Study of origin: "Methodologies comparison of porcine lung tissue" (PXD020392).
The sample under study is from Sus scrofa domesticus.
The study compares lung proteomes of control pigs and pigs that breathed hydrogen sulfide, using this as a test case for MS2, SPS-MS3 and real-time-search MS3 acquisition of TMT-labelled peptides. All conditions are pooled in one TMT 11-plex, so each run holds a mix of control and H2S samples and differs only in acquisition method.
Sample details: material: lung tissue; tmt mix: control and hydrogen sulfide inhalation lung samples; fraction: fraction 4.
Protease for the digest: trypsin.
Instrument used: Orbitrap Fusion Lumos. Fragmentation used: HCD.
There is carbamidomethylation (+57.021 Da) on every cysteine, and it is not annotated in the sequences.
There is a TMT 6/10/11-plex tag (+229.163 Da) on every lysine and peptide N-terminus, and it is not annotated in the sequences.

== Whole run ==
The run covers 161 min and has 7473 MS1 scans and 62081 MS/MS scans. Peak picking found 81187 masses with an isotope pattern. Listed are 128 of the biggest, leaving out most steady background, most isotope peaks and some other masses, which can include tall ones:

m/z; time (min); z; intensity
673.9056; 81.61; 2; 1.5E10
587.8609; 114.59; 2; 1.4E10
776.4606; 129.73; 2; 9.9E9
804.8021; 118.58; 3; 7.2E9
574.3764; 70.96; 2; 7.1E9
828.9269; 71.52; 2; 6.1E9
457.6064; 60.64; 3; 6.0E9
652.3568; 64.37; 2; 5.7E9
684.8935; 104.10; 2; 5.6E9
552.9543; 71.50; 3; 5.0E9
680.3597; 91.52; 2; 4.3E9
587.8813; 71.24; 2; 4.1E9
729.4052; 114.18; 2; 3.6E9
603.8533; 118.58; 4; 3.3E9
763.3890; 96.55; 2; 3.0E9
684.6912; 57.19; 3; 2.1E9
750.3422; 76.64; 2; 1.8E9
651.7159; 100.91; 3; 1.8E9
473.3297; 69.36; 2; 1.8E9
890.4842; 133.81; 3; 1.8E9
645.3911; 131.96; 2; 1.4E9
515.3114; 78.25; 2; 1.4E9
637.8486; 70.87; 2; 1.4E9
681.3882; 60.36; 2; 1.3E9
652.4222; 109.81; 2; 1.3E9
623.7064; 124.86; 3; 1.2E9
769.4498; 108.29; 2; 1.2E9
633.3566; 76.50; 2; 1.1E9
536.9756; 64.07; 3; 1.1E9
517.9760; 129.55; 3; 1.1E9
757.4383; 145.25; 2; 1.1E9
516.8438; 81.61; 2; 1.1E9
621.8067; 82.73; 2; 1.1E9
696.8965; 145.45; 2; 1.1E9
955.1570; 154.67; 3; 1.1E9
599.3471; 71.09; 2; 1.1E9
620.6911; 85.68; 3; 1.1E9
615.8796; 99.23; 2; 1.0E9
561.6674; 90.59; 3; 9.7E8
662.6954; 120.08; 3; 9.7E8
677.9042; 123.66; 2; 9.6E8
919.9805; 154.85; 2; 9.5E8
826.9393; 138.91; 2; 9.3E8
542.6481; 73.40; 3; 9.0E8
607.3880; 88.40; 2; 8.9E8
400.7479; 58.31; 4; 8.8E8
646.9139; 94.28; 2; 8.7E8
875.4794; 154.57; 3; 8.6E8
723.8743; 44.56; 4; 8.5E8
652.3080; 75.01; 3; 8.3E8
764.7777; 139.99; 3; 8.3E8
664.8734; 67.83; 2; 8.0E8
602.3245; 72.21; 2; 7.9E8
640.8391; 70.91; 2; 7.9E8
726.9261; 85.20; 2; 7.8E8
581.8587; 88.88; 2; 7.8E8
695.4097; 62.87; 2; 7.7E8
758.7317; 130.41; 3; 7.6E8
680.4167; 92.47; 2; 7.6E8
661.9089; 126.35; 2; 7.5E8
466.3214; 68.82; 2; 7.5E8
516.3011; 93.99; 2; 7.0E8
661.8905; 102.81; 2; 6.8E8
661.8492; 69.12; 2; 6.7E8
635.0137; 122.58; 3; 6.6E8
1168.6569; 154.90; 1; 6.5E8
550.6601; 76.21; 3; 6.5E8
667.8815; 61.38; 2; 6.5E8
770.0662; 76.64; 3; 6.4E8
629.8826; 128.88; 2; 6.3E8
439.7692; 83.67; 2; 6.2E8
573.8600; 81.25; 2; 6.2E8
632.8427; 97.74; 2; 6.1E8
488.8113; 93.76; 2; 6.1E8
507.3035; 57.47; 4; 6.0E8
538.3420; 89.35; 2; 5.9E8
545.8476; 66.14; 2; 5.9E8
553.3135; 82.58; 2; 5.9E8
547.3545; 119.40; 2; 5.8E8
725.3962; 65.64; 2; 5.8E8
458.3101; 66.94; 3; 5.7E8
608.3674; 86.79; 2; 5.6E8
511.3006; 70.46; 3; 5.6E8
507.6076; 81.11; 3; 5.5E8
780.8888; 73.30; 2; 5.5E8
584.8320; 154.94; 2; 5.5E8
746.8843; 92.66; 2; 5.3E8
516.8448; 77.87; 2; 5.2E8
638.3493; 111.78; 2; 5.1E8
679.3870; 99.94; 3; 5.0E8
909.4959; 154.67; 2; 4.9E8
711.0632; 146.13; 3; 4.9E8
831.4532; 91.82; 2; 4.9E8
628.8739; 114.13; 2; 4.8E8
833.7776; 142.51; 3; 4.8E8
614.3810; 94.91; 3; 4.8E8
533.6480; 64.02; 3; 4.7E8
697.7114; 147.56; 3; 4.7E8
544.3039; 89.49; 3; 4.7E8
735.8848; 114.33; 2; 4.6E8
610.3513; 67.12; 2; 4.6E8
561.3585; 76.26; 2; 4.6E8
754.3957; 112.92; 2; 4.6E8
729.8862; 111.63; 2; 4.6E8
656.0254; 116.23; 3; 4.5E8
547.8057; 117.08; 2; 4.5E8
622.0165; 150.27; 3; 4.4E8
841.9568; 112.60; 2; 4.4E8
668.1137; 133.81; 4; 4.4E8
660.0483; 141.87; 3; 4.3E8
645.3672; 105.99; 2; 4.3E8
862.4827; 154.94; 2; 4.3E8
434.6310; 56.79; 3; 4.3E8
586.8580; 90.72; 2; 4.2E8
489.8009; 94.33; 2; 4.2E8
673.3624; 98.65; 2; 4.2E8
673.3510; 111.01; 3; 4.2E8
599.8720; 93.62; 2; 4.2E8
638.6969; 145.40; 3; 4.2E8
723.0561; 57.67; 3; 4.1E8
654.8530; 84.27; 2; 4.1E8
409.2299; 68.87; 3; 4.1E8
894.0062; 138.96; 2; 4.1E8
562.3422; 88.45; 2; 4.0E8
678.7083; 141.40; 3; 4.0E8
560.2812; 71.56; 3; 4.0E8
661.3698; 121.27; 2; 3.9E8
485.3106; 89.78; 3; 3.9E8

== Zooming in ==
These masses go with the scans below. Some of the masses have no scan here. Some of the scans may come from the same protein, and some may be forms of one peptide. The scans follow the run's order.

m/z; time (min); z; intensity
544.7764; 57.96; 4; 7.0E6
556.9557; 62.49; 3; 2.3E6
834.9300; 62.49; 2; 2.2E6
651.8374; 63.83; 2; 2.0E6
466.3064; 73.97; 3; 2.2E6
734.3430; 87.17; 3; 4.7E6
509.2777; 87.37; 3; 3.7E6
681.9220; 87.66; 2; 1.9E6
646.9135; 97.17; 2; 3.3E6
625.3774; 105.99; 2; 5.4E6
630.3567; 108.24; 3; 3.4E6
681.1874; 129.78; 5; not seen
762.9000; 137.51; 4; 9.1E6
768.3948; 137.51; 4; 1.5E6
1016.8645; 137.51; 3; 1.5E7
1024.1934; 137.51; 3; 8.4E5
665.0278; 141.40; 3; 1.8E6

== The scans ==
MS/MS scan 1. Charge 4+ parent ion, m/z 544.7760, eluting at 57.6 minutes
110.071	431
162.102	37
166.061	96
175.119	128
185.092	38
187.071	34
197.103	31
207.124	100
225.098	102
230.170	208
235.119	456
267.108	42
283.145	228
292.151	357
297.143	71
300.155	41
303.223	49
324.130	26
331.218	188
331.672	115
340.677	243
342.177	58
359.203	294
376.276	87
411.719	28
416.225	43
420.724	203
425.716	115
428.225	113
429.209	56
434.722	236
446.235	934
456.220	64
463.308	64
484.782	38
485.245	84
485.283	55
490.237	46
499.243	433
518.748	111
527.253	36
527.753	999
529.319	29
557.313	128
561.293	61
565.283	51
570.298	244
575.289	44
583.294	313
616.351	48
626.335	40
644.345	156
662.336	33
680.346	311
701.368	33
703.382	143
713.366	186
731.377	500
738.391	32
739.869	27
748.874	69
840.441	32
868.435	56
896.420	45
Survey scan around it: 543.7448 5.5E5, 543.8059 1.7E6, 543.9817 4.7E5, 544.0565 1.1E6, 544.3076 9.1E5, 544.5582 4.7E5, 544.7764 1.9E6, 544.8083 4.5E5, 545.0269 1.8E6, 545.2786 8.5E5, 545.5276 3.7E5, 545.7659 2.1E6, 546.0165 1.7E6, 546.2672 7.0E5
Proposed peptide: TPESSHEGLITDPHSPSR 0.99
Protein: Endothelin-converting enzyme 1 (A0A4X1W3G7)
Interpreted peaks: 110.071 (immonium H) | 175.119 (y1+) | 185.092 (internal-SP) | 187.071 (internal-EG) | 197.103 (internal-SH-CO) | 207.124 (internal-PH-CO) | 225.098 (internal-SH) | 230.170 (intact tag) | 235.119 (internal-PH) | 267.108 (internal-HE) | 283.145 (y5-H2O++) | 292.151 (y5++) | 300.155 (internal-EGL) | 303.223 (a1+) | 324.130 (internal-HEG) | 331.218 (b1+) | 331.672 (y6-H2O++) | 340.677 (y6++) | 342.177 (y3-NH3+) | 359.203 (y3+) | 425.716 (b6-H2O++) | 428.225 (y4-H2O+) | 429.209 (y4-NH3+) | 434.722 (b6++) | 446.235 (y4+) | 490.237 (b7-H2O++) | 499.243 (b7++) | 518.748 (b8-H2O++) | 527.753 (b8++) | 529.319 (a3+) | 557.313 (b3+) | 565.283 (y5-H2O+) | 575.289 (b9-H2O++) | 583.294 (y5+) | 616.351 (a4+) | 626.335 (b4-H2O+) | 644.345 (b4+) | 662.336 (y6-H2O+) | 680.346 (y6+) | 703.382 (a5+) | 713.366 (b5-H2O+) | 731.377 (b5+) | 739.869 (b12-H2O++) | 748.874 (b12++) | 840.441 (a6+) | 868.435 (b6+) | 896.420 (y8+)

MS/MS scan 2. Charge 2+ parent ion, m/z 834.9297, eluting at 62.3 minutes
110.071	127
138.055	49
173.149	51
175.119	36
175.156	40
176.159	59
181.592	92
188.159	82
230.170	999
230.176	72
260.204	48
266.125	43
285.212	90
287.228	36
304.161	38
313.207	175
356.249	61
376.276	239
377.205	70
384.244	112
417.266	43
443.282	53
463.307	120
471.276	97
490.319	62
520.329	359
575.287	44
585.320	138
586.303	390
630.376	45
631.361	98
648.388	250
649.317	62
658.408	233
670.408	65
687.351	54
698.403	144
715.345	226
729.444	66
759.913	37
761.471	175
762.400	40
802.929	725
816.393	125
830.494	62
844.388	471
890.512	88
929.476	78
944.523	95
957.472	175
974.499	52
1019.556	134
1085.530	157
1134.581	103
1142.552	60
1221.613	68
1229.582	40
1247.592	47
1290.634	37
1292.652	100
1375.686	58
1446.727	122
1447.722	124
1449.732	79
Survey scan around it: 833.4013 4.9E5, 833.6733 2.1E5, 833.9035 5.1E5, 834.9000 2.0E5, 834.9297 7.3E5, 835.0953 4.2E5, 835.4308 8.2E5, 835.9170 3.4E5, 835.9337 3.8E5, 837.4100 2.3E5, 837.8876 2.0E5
Proposed peptide: M(+15.99)ASDEEIQGSK 0.99
Protein: Palladin (A0A8D1TUV3)
Interpreted peaks: 230.170 (intact tag) | 376.276 (y1+) | 377.205 (b1+) | 384.244 (b2-CH4SO+) | 463.307 (y2+) | 471.276 (b3-CH4SO+) | 520.329 (y3+) | 586.303 (b4-CH4SO+) | 630.376 (y4-H2O+) | 631.361 (y4-NH3+) | 648.388 (y4+) | 715.345 (b5-CH4SO+) | 761.471 (y5+) | 802.929 (precursor-CH4SO++) | 844.388 (b6-CH4SO+) | 890.512 (y6+) | 957.472 (b7-CH4SO+) | 1019.556 (y7+) | 1085.530 (b8-CH4SO+) | 1134.581 (y8+) | 1142.552 (b9-CH4SO+) | 1221.613 (y9+) | 1229.582 (b10-CH4SO+) | 1292.652 (y10+)

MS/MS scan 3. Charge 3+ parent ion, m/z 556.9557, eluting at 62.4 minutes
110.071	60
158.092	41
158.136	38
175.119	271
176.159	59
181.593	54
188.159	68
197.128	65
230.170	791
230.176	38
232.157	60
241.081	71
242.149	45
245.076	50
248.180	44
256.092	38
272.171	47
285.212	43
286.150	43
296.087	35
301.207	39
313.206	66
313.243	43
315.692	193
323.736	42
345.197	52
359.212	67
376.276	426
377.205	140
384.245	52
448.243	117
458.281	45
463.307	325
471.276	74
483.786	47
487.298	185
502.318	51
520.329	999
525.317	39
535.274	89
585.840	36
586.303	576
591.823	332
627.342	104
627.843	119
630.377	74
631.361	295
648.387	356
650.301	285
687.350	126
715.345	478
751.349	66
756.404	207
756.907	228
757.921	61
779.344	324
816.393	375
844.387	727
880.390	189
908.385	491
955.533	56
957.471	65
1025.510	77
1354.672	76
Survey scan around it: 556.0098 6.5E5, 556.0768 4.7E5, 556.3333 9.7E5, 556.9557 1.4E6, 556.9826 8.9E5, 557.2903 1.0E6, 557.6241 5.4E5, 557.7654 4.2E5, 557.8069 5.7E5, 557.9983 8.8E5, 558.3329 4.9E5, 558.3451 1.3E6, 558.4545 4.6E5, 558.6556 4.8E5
Same neutral mass as scan 2, at another charge and at about the same time. Recurring here: scan 2's b1+, y1+, y2+, y3+ and y4+.
Proposed peptide: M(+15.99)ASDEEIQGSK 0.99
Protein: Palladin (A0A8D1TUV3)
Interpreted peaks: 230.170 (intact tag) | 232.157 (y2++) | 315.692 (y4-H2O++) | 376.276 (y1+) | 377.205 (b1+) | 384.245 (b2-CH4SO+) | 448.243 (b2+) | 463.307 (y2+) | 471.276 (b3-CH4SO+) | 502.318 (y3-H2O+) | 520.329 (y3+) | 535.274 (b3+) | 586.303 (b4-CH4SO+) | 630.377 (y4-H2O+) | 631.361 (y4-NH3+) | 648.387 (y4+) | 650.301 (b4+) | 715.345 (b5-CH4SO+) | 751.349 (a5+) | 779.344 (b5+) | 844.387 (b6-CH4SO+) | 880.390 (a6+) | 908.385 (b6+) | 957.471 (b7-CH4SO+)

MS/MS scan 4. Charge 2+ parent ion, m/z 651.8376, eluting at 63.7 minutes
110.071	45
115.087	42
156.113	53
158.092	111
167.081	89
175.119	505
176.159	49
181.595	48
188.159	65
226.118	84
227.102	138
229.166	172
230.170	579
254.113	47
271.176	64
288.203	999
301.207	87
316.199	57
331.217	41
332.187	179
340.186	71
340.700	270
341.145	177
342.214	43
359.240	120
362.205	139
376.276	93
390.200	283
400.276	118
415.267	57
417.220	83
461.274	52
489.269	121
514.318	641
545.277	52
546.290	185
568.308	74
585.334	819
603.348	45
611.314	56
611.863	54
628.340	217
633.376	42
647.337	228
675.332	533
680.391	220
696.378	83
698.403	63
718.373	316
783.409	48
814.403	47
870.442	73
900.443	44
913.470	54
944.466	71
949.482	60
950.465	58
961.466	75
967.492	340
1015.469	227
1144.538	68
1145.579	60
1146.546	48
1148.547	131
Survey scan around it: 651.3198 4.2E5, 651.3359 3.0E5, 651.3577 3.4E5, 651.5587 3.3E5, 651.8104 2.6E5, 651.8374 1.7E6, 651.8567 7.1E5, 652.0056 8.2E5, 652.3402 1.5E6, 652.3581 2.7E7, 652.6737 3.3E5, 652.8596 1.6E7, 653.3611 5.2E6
Proposed peptide: CVGEPQDIR 0.99
Protein: Complement factor properdin (A0A8D1P1R3)
Interpreted peaks: 158.092 (y1-NH3+) | 175.119 (y1+) | 230.170 (intact tag) | 271.176 (y2-NH3+) | 288.203 (y2+) | 341.145 (internal-PQD) | 362.205 (a1+) | 390.200 (b1+) | 461.274 (a2+) | 489.269 (b2+) | 546.290 (b3+) | 611.314 (y5-NH3+) | 628.340 (y5+) | 647.337 (a4+) | 675.332 (b4+) | 814.403 (y7+) | 900.443 (b6+) | 913.470 (y8+) | 1015.469 (b7+)

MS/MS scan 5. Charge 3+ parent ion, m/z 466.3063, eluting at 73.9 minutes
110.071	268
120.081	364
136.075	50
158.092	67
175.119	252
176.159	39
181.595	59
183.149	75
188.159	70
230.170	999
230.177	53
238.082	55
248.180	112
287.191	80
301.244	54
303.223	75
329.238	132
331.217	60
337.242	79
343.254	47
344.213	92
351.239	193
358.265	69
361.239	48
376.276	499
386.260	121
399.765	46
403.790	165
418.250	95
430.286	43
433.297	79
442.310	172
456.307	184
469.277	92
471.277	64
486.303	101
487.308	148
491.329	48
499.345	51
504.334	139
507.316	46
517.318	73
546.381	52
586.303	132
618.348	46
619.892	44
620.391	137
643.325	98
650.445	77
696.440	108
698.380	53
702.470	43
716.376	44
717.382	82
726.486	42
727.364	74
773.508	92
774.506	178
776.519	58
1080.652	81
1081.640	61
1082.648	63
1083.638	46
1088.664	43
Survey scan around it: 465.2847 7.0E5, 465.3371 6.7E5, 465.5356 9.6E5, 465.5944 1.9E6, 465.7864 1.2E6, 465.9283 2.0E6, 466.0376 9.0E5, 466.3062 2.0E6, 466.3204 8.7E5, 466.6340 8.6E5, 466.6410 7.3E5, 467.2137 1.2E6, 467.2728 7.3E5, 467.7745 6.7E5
Proposed peptide: NKPIPTLR 0.98
Protein: La-related protein 7 (A0A8D1TM71)
Interpreted peaks: 158.092 (y1-NH3+) | 175.119 (y1+) | 230.170 (intact tag) | 344.213 (b1+) | 351.239 (b2++) | 399.765 (b3++) | 456.307 (b4++) | 469.277 (y4-NH3+) | 486.303 (y4+) | 696.440 (y6+)

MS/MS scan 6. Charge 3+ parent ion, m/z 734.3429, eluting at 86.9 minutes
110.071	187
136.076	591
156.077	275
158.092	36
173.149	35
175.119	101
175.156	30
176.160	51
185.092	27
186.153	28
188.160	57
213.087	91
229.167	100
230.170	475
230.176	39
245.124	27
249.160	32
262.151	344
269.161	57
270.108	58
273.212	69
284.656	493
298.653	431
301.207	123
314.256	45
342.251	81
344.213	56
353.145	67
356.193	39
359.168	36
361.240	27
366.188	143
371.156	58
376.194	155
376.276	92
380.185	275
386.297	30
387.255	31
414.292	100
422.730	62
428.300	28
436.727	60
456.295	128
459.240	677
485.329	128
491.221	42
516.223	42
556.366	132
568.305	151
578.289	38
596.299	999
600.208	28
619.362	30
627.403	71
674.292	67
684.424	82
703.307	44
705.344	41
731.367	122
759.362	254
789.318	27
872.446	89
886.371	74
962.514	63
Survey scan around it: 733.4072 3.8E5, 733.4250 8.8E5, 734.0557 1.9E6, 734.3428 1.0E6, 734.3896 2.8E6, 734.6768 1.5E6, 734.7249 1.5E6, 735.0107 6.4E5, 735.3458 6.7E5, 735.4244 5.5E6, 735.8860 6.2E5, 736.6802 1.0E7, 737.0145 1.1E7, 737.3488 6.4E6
Proposed peptide: NDHYIIQSDPDGTCSLH 0.99
Protein: Palladin (A0A8D1TUV3)
Interpreted peaks: 110.071 (immonium H) | 136.076 (immonium Y) | 156.077 (y1+) | 185.092 (internal-DP-CO) | 213.087 (internal-DP) | 230.170 (intact tag) | 269.161 (y2+) | 270.108 (internal-PDG) | 298.653 (b3++) | 344.213 (b1+) | 356.193 (y3+) | 371.156 (internal-PDGT) | 380.185 (b4++) | 436.727 (b5++) | 459.240 (b2+) | 516.223 (y4+) | 568.305 (a3+) | 578.289 (b3-H2O+) | 596.299 (b3+) | 674.292 (y6+) | 731.367 (a4+) | 759.362 (b4+) | 789.318 (y7+) | 872.446 (b5+) | 886.371 (y8+)

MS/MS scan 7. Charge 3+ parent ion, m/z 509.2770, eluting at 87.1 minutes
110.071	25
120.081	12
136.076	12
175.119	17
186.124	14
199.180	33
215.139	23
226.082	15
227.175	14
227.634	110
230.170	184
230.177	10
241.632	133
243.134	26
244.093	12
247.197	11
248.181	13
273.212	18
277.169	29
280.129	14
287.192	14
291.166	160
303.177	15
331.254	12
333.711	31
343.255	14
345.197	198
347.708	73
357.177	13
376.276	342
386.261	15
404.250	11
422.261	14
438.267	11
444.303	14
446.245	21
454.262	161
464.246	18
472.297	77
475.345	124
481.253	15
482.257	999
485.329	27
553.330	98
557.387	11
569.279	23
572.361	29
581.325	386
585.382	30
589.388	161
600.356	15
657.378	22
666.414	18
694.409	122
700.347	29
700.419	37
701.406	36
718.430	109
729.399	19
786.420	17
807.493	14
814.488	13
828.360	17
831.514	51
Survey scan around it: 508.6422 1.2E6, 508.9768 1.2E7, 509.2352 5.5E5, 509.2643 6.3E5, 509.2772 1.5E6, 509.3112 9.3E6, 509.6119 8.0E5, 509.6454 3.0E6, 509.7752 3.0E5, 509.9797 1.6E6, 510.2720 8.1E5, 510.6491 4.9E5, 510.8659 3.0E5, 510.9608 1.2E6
Proposed peptide: LEILSGDHEQR 0.90
Protein: La-related protein 7 (A0A8D1TM71)
Interpreted peaks: 110.071 (immonium H) | 175.119 (y1+) | 230.170 (intact tag) | 303.177 (y2+) | 343.255 (b1+) | 444.303 (a2+) | 472.297 (b2+) | 557.387 (a3+) | 569.279 (y4+) | 585.382 (b3+) | 828.360 (y7+)
Looks chimeric with: DHVLLENVK, charge 3, m/z 508.98; its peaks: 376.276 (y1+) | 475.345 (y2+) | 482.257 (b2+) | 581.325 (b3+) | 589.388 (y3+) | 694.409 (b4+) | 718.430 (y4+) | 807.493 (b5+) | 831.514 (y5+)

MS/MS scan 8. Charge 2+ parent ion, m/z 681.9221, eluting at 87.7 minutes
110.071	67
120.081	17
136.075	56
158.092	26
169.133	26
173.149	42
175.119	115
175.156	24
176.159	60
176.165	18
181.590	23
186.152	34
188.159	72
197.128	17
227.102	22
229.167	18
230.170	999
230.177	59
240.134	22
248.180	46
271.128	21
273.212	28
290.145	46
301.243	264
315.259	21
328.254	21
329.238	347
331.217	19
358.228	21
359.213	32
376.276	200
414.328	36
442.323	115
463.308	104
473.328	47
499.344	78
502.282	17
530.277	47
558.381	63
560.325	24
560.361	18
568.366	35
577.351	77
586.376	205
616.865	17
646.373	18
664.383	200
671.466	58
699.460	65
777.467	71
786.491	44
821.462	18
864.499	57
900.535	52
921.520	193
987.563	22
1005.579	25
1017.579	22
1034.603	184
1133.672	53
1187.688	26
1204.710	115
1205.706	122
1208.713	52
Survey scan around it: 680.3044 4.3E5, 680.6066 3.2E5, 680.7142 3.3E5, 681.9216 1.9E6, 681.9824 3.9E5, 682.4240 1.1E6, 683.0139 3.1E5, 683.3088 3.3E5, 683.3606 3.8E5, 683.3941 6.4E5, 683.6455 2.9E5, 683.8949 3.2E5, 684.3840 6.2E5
Proposed peptide: VIGSISNSK 0.99
Protein: Endothelin-converting enzyme 1 (A0A4X1W3G7)
Interpreted peaks: 230.170 (intact tag) | 301.243 (a1+) | 329.238 (b1+) | 376.276 (y1+) | 414.328 (a2+) | 442.323 (b2+) | 463.308 (y2+) | 499.344 (b3+) | 558.381 (a4+) | 560.325 (y3-NH3+) | 568.366 (b4-H2O+) | 577.351 (y3+) | 586.376 (b4+) | 646.373 (y4-H2O+) | 664.383 (y4+) | 671.466 (a5+) | 699.460 (b5+) | 777.467 (y5+) | 786.491 (b6+) | 864.499 (y6+) | 900.535 (b7+) | 921.520 (y7+) | 987.563 (b8+) | 1017.579 (y8-NH3+) | 1034.603 (y8+)

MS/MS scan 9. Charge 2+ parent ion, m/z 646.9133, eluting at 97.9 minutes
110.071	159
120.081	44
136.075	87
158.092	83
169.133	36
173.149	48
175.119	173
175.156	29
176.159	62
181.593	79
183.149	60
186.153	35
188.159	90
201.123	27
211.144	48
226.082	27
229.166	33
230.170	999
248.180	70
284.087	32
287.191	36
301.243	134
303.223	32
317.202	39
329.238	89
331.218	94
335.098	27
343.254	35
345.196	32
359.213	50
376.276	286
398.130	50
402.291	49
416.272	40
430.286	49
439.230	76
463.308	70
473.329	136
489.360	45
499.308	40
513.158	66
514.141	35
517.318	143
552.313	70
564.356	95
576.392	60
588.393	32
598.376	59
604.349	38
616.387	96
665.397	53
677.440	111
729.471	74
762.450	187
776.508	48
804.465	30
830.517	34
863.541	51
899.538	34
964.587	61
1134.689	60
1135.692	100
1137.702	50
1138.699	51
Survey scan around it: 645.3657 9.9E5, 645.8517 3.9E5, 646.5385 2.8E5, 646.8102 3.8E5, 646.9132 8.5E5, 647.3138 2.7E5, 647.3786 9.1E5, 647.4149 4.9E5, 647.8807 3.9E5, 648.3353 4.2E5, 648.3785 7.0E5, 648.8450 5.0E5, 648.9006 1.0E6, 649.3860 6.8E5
Proposed peptide: TVSSLSLK 0.90
Protein: CWF19-like protein 2 (CWF19L2, A0A5K1V0N0)
Interpreted peaks: 230.170 (intact tag) | 303.223 (a1+) | 331.218 (b1+) | 376.276 (y1+) | 402.291 (a2+) | 430.286 (b2+) | 489.360 (y2+) | 499.308 (b3-H2O+) | 517.318 (b3+) | 576.392 (y3+) | 604.349 (b4+) | 776.508 (y5+) | 804.465 (b6+) | 863.541 (y6+) | 899.538 (b7-H2O+)

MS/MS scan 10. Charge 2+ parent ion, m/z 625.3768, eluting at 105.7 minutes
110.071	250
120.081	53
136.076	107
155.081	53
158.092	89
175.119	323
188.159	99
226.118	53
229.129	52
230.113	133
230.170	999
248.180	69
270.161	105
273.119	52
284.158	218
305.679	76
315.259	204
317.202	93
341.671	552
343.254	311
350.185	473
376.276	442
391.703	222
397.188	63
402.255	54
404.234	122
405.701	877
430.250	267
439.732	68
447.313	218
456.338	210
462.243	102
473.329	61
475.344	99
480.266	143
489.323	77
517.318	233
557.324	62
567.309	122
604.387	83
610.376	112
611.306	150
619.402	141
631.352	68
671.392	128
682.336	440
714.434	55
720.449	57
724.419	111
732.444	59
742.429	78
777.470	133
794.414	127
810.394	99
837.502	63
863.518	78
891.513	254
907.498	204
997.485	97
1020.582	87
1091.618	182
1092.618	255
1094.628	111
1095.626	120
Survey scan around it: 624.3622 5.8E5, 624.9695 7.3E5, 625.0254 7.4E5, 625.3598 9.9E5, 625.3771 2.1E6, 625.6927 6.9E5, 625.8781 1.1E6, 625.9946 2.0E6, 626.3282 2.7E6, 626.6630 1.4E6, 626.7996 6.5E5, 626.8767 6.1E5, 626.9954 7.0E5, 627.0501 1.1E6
Proposed peptide: LIYTGNLAR 0.99
Protein: Transmembrane protein 70 (TMEM70, A0A4X1UKB8)
Interpreted peaks: 136.076 (immonium Y) | 158.092 (y1-NH3+) | 175.119 (y1+) | 229.129 (y2-NH3+) | 230.170 (intact tag) | 273.119 (internal-TGN) | 315.259 (a1+) | 343.254 (b1+) | 456.338 (b2+) | 619.402 (b3+) | 631.352 (y6+) | 720.449 (b4+) | 777.470 (b5+) | 794.414 (y7+) | 863.518 (a6+) | 891.513 (b6+) | 907.498 (y8+)
Looks chimeric with: AEHDQLLLNYAK, charge 3, m/z 625.02; its peaks: 376.276 (y1+) | 430.250 (b2+) | 447.313 (y2+) | 567.309 (b3+) | 610.376 (y3+) | 682.336 (b4+) | 724.419 (y4+) | 810.394 (b5+) | 837.502 (y5+)

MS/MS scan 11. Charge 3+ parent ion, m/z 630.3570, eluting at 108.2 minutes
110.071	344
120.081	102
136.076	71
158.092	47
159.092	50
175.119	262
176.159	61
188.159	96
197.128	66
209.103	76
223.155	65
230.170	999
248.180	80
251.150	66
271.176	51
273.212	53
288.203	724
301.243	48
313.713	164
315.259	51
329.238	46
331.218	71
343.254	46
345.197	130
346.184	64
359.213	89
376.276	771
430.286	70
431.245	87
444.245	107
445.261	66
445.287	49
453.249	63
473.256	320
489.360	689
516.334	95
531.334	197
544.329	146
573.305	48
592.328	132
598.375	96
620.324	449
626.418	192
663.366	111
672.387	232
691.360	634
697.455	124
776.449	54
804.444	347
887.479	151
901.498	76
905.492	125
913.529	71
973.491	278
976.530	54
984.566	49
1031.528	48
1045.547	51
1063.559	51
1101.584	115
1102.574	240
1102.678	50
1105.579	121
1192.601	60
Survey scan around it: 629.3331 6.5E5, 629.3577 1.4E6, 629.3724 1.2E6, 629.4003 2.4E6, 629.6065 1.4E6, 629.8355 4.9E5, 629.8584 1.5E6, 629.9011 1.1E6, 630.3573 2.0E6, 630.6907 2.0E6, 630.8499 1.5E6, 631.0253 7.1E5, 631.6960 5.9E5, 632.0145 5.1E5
Proposed peptide: DQFALTASEAHLK 0.99
Protein: FERM domain-containing protein 6 (FRMD6, A0A8D0Y519)
Interpreted peaks: 110.071 (immonium H) | 120.081 (immonium F) | 209.103 (internal-AH) | 223.155 (internal-HL-CO) | 230.170 (intact tag) | 251.150 (internal-HL) | 313.713 (y3++) | 345.197 (b1+) | 376.276 (y1+) | 445.261 (a2+) | 473.256 (b2+) | 489.360 (y2+) | 592.328 (a3+) | 620.324 (b3+) | 626.418 (y3+) | 663.366 (a4+) | 691.360 (b4+) | 697.455 (y4+) | 776.449 (a5+) | 804.444 (b5+) | 887.479 (b6-H2O+) | 905.492 (b6+) | 913.529 (y6+) | 976.530 (b7+) | 984.566 (y7+) | 1045.547 (b8-H2O+) | 1063.559 (b8+) | 1192.601 (b9+)
Looks chimeric with: GSGIQWDLR, charge 2, m/z 630.85; its peaks: 175.119 (y1+) | 288.203 (y2+) | 431.245 (b3+) | 544.329 (b4+) | 672.387 (b5+) | 973.491 (b7+)

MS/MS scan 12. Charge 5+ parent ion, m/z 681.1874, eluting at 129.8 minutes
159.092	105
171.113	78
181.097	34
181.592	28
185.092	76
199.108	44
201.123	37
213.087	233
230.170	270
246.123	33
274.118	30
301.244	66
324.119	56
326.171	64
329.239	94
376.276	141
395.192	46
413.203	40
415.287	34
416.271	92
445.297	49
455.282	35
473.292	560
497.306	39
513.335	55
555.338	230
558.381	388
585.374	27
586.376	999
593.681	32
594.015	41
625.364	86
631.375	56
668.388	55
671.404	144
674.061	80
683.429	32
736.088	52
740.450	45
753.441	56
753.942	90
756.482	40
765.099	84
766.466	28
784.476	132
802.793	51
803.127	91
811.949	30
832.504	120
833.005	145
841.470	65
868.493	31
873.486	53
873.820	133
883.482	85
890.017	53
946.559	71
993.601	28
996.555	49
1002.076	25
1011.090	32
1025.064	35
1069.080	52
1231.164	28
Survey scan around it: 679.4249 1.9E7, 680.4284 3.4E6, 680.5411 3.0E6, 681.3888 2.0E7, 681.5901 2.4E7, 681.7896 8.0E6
Proposed peptide: VSGLPTPDLSWQLDGKPIRPDSAHK 0.99
Protein: Palladin (A0A8D1TUV3)
Interpreted peaks: 159.092 (immonium W) | 171.113 (internal-GL) | 181.097 (internal-PT-H2O) | 185.092 (internal-PD-CO) | 199.108 (internal-PT) | 201.123 (internal-LS) | 213.087 (internal-PD) | 230.170 (intact tag) | 246.123 (internal-SW-CO) | 274.118 (internal-SW) | 301.244 (a1+) | 326.171 (internal-PDL) | 329.239 (b1+) | 376.276 (y1+) | 413.203 (internal-PDLS) | 415.287 (internal-GK) | 416.271 (b2+) | 445.297 (a3+) | 455.282 (b3-H2O+) | 473.292 (b3+) | 513.335 (y2+) | 555.338 (y11+++) | 558.381 (a4+) | 586.376 (b4+) | 593.681 (y12+++) | 594.015 (y12+++ M+1) | 625.364 (y9++) | 631.375 (y13+++) | 671.404 (y4+) | 674.061 (y14+++) | 683.429 (b5+) | 736.088 (y15+++) | 756.482 (a6+) | 765.099 (y16+++) | 766.466 (b6-H2O+) | 784.476 (b6+) | 802.793 (y17+++) | 803.127 (y17+++ M+1) | 832.504 (y11++) | 833.005 (y11++ M+1) | 873.486 (y19+++) | 873.820 (y19+++ M+1) | 883.482 (y6+) | 890.017 (y12++) | 946.559 (y13++) | 996.555 (b8+) | 1002.076 (y14-NH3++)

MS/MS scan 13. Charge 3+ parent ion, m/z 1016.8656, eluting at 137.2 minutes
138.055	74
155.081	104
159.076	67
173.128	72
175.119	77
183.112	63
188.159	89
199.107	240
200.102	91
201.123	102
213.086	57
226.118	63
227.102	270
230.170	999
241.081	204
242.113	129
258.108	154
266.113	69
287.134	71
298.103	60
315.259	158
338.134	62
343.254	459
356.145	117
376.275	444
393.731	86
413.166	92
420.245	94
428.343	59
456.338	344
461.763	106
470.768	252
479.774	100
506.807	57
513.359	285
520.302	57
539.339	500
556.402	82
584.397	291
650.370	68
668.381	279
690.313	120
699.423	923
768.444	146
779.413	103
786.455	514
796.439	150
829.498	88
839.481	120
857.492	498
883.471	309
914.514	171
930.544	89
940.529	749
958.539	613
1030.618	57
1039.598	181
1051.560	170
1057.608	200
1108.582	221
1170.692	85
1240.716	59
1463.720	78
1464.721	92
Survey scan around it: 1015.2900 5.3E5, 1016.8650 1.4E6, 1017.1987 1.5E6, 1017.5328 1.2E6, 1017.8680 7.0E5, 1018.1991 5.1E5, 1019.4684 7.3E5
Proposed peptide: LLGADSATVLSAQEPEEGPASQEYK 0.99
Protein: Palladin (A0A8D1TUV3)
Interpreted peaks: 155.081 (internal-GP) | 159.076 (internal-SA) | 173.128 (internal-TV-CO) | 183.112 (internal-TV-H2O) | 199.107 (internal-EP-CO) | 200.102 (internal-AQ) | 201.123 (internal-TV) | 226.118 (internal-GPA) | 227.102 (internal-EP) | 230.170 (intact tag) | 258.108 (internal-QE) | 287.134 (internal-SAQ) | 315.259 (a1+) | 338.134 (internal-EPE-H2O) | 343.254 (b1+) | 356.145 (internal-EPE) | 376.275 (y1+) | 413.166 (internal-PEEG) | 428.343 (a2+) | 456.338 (b2+) | 513.359 (b3+) | 539.339 (y2+) | 556.402 (a4+) | 584.397 (b4+) | 650.370 (y3-H2O+) | 668.381 (y3+) | 699.423 (b5+) | 768.444 (b6-H2O+) | 779.413 (y4-NH3+) | 786.455 (b6+) | 796.439 (y4+) | 829.498 (a7+) | 839.481 (b7-H2O+) | 857.492 (b7+) | 883.471 (y5+) | 930.544 (a8+) | 940.529 (b8-H2O+) | 958.539 (b8+) | 1039.598 (b9-H2O+) | 1051.560 (y7+) | 1057.608 (b9+) | 1108.582 (y8+) | 1170.692 (b10+) | 1463.720 (y11+) | 1464.721 (y11+ M+1)

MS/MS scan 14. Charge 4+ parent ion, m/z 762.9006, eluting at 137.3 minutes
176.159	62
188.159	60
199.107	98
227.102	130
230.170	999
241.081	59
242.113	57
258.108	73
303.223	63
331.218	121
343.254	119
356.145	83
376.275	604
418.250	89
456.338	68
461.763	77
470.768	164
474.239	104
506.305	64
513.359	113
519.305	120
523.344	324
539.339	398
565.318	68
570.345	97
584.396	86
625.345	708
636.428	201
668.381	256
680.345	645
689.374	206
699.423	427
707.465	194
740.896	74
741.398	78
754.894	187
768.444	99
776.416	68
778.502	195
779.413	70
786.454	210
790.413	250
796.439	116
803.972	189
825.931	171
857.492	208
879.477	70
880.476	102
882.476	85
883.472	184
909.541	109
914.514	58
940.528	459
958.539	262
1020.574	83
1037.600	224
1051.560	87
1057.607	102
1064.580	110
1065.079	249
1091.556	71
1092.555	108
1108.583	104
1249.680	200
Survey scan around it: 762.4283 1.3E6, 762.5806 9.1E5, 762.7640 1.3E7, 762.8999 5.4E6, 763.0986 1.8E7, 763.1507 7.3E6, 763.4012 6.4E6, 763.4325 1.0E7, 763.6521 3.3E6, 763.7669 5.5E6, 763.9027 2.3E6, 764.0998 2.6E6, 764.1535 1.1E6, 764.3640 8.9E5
Same neutral mass as scan 13, in a different charge state and at about the same time. Shared peaks include scan 13's b9+, y1+, y2+, y3+, y4+, y5+, y7+ and y8+.
Proposed peptide: LLGADSATVLSAQEPEEGPASQEYK 0.99
Protein: Palladin (A0A8D1TUV3)
Interpreted peaks: 230.170 (intact tag) | 343.254 (b1+) | 356.145 (internal-EPE) | 376.275 (y1+) | 456.338 (b2+) | 513.359 (b3+) | 539.339 (y2+) | 584.396 (b4+) | 668.381 (y3+) | 699.423 (b5+) | 768.444 (b6-H2O+) | 779.413 (y4-NH3+) | 786.454 (b6+) | 796.439 (y4+) | 857.492 (b7+) | 883.472 (y5+) | 940.528 (b8-H2O+) | 958.539 (b8+) | 1051.560 (y7+) | 1057.607 (b9+) | 1091.556 (y8-NH3+) | 1108.583 (y8+)
Looks chimeric with: TSFDKPDQMAALFK, charge 3, m/z 762.76; its peaks: 418.250 (b2+) | 523.344 (y2+) | 565.318 (b3+) | 636.428 (y3+) | 680.345 (b4+) | 707.465 (y4+) | 778.502 (y5+) | 909.541 (y6+) | 1037.600 (b5+) | 1249.680 (b7+)

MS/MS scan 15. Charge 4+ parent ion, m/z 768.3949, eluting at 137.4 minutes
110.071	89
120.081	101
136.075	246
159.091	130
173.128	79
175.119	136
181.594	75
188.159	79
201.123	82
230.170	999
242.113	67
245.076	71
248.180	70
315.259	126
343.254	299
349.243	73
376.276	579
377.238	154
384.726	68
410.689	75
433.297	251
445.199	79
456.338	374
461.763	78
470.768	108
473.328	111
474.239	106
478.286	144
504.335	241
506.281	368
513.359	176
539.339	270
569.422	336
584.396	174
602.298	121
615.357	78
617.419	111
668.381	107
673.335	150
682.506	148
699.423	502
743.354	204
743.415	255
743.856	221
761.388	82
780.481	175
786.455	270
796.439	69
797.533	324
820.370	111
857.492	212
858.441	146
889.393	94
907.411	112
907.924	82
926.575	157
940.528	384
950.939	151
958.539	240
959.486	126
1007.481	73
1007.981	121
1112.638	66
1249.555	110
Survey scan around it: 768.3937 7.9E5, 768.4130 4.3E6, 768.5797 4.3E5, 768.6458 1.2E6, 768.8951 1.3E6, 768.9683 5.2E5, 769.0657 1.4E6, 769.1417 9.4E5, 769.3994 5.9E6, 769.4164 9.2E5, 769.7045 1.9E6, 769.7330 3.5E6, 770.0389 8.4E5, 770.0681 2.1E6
Against scan 13, this peptide measures about 21.98 Da heavier. The peaks in common include that scan's b5+, b6+, b7+, b8+, y1+, y2+, y3+ and y4+.
Proposed peptide: LLGADSATVLSAQEPEEGPASQEYK plus a sodium ion in place of a proton (+21.982 Da), site not determined 0.90
Protein: Palladin (A0A8D1TUV3)
Interpreted peaks: 136.075 (immonium Y) | 230.170 (intact tag) | 315.259 (a1+) | 343.254 (b1+) | 376.276 (y1+) | 456.338 (b2+) | 513.359 (b3+) | 539.339 (y2+) | 584.396 (b4+) | 668.381 (y3+) | 699.423 (b5+) | 743.354 (y11++) | 743.856 (y11++ M+1) | 786.455 (b6+) | 796.439 (y4+) | 857.492 (b7+) | 940.528 (b8-H2O+) | 950.939 (y15++) | 958.539 (b8+) | 1007.481 (y16++) | 1007.981 (y16++ M+1)

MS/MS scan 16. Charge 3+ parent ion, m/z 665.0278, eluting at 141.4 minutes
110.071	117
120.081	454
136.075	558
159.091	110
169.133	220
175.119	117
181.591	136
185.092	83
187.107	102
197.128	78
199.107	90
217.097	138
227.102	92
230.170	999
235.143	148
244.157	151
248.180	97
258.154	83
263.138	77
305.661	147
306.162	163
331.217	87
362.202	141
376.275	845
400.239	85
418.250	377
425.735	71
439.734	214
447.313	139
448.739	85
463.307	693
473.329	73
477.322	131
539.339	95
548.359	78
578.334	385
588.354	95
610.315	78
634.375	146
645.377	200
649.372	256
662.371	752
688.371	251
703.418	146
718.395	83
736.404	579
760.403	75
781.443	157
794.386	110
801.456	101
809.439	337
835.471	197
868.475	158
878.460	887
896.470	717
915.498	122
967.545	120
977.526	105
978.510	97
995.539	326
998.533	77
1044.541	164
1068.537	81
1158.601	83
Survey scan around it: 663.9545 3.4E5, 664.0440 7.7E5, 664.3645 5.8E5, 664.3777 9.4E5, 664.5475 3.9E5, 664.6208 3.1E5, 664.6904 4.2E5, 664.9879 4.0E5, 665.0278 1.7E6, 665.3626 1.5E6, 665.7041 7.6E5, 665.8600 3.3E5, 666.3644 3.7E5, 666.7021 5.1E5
Proposed peptide: TSPFFSVYVSADSK 0.99
Protein: Endothelin-converting enzyme 1 (A0A4X1W3G7)
Interpreted peaks: 120.081 (immonium F) | 136.075 (immonium Y) | 185.092 (internal-SP) | 187.107 (internal-SV) | 230.170 (intact tag) | 235.143 (internal-VY-CO) | 263.138 (internal-VY) | 331.217 (b1+) | 376.275 (y1+) | 400.239 (b2-H2O+) | 418.250 (b2+) | 463.307 (y2+) | 578.334 (y3+) | 634.375 (a4+) | 649.372 (y4+) | 662.371 (b4+) | 718.395 (y5-H2O+) | 736.404 (y5+) | 781.443 (a5+) | 809.439 (b5+) | 835.471 (y6+) | 868.475 (a6+) | 878.460 (b6-H2O+) | 896.470 (b6+) | 967.545 (a7+) | 977.526 (b7-H2O+) | 995.539 (b7+) | 998.533 (y7+) | 1158.601 (b8+)

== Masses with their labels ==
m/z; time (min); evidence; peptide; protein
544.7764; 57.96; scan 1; TPESSHEGLITDPHSPSR; Endothelin-converting enzyme 1 (A0A4X1W3G7)
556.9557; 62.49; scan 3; M(+15.99)ASDEEIQGSK; Palladin (A0A8D1TUV3)
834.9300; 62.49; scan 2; M(+15.99)ASDEEIQGSK; Palladin (A0A8D1TUV3)
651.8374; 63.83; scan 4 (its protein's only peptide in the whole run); CVGEPQDIR; Complement factor properdin (A0A8D1P1R3) (rests on one peptide)
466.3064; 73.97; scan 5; NKPIPTLR; La-related protein 7 (A0A8D1TM71)
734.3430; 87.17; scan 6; NDHYIIQSDPDGTCSLH; Palladin (A0A8D1TUV3)
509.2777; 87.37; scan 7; LEILSGDHEQR; La-related protein 7 (A0A8D1TM71)
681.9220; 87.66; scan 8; VIGSISNSK; Endothelin-converting enzyme 1 (A0A4X1W3G7)
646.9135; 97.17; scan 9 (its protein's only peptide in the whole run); TVSSLSLK; CWF19L2 (rests on one peptide)
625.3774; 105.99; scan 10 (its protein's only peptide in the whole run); LIYTGNLAR; TMEM70 (rests on one peptide)
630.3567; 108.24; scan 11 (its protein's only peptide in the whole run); DQFALTASEAHLK; FRMD6 (rests on one peptide)
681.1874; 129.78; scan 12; VSGLPTPDLSWQLDGKPIRPDSAHK; Palladin (A0A8D1TUV3)
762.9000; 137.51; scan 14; LLGADSATVLSAQEPEEGPASQEYK; Palladin (A0A8D1TUV3)
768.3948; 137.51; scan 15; LLGADSATVLSAQEPEEGPASQEYK + a sodium ion in place of a proton (+21.982 Da) (site open); Palladin (A0A8D1TUV3)
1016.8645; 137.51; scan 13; LLGADSATVLSAQEPEEGPASQEYK; Palladin (A0A8D1TUV3)
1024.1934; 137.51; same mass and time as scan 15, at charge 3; LLGADSATVLSAQEPEEGPASQEYK + a sodium ion in place of a proton (+21.982 Da) (site open); Palladin (A0A8D1TUV3)
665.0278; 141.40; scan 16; TSPFFSVYVSADSK; Endothelin-converting enzyme 1 (A0A4X1W3G7)

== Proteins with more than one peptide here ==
- Scans 1, 8 and 16: 3 peptides of Endothelin-converting enzyme 1 (A0A4X1W3G7). These scans cover residues 343-356, 829-846 and 849-857 of its 880 residues.
- Scans 2, 3, 6, 12, 13, 14 and 15: 4 peptides of Palladin (A0A8D1TUV3). These scans cover residues 844-854, 889-913, 998-1014 and 1111-1135 of its 1336 residues.
- Scans 5 and 7: 2 peptides of La-related protein 7 (A0A8D1TM71). These scans cover residues 230-237 and 546-556 of its 607 residues.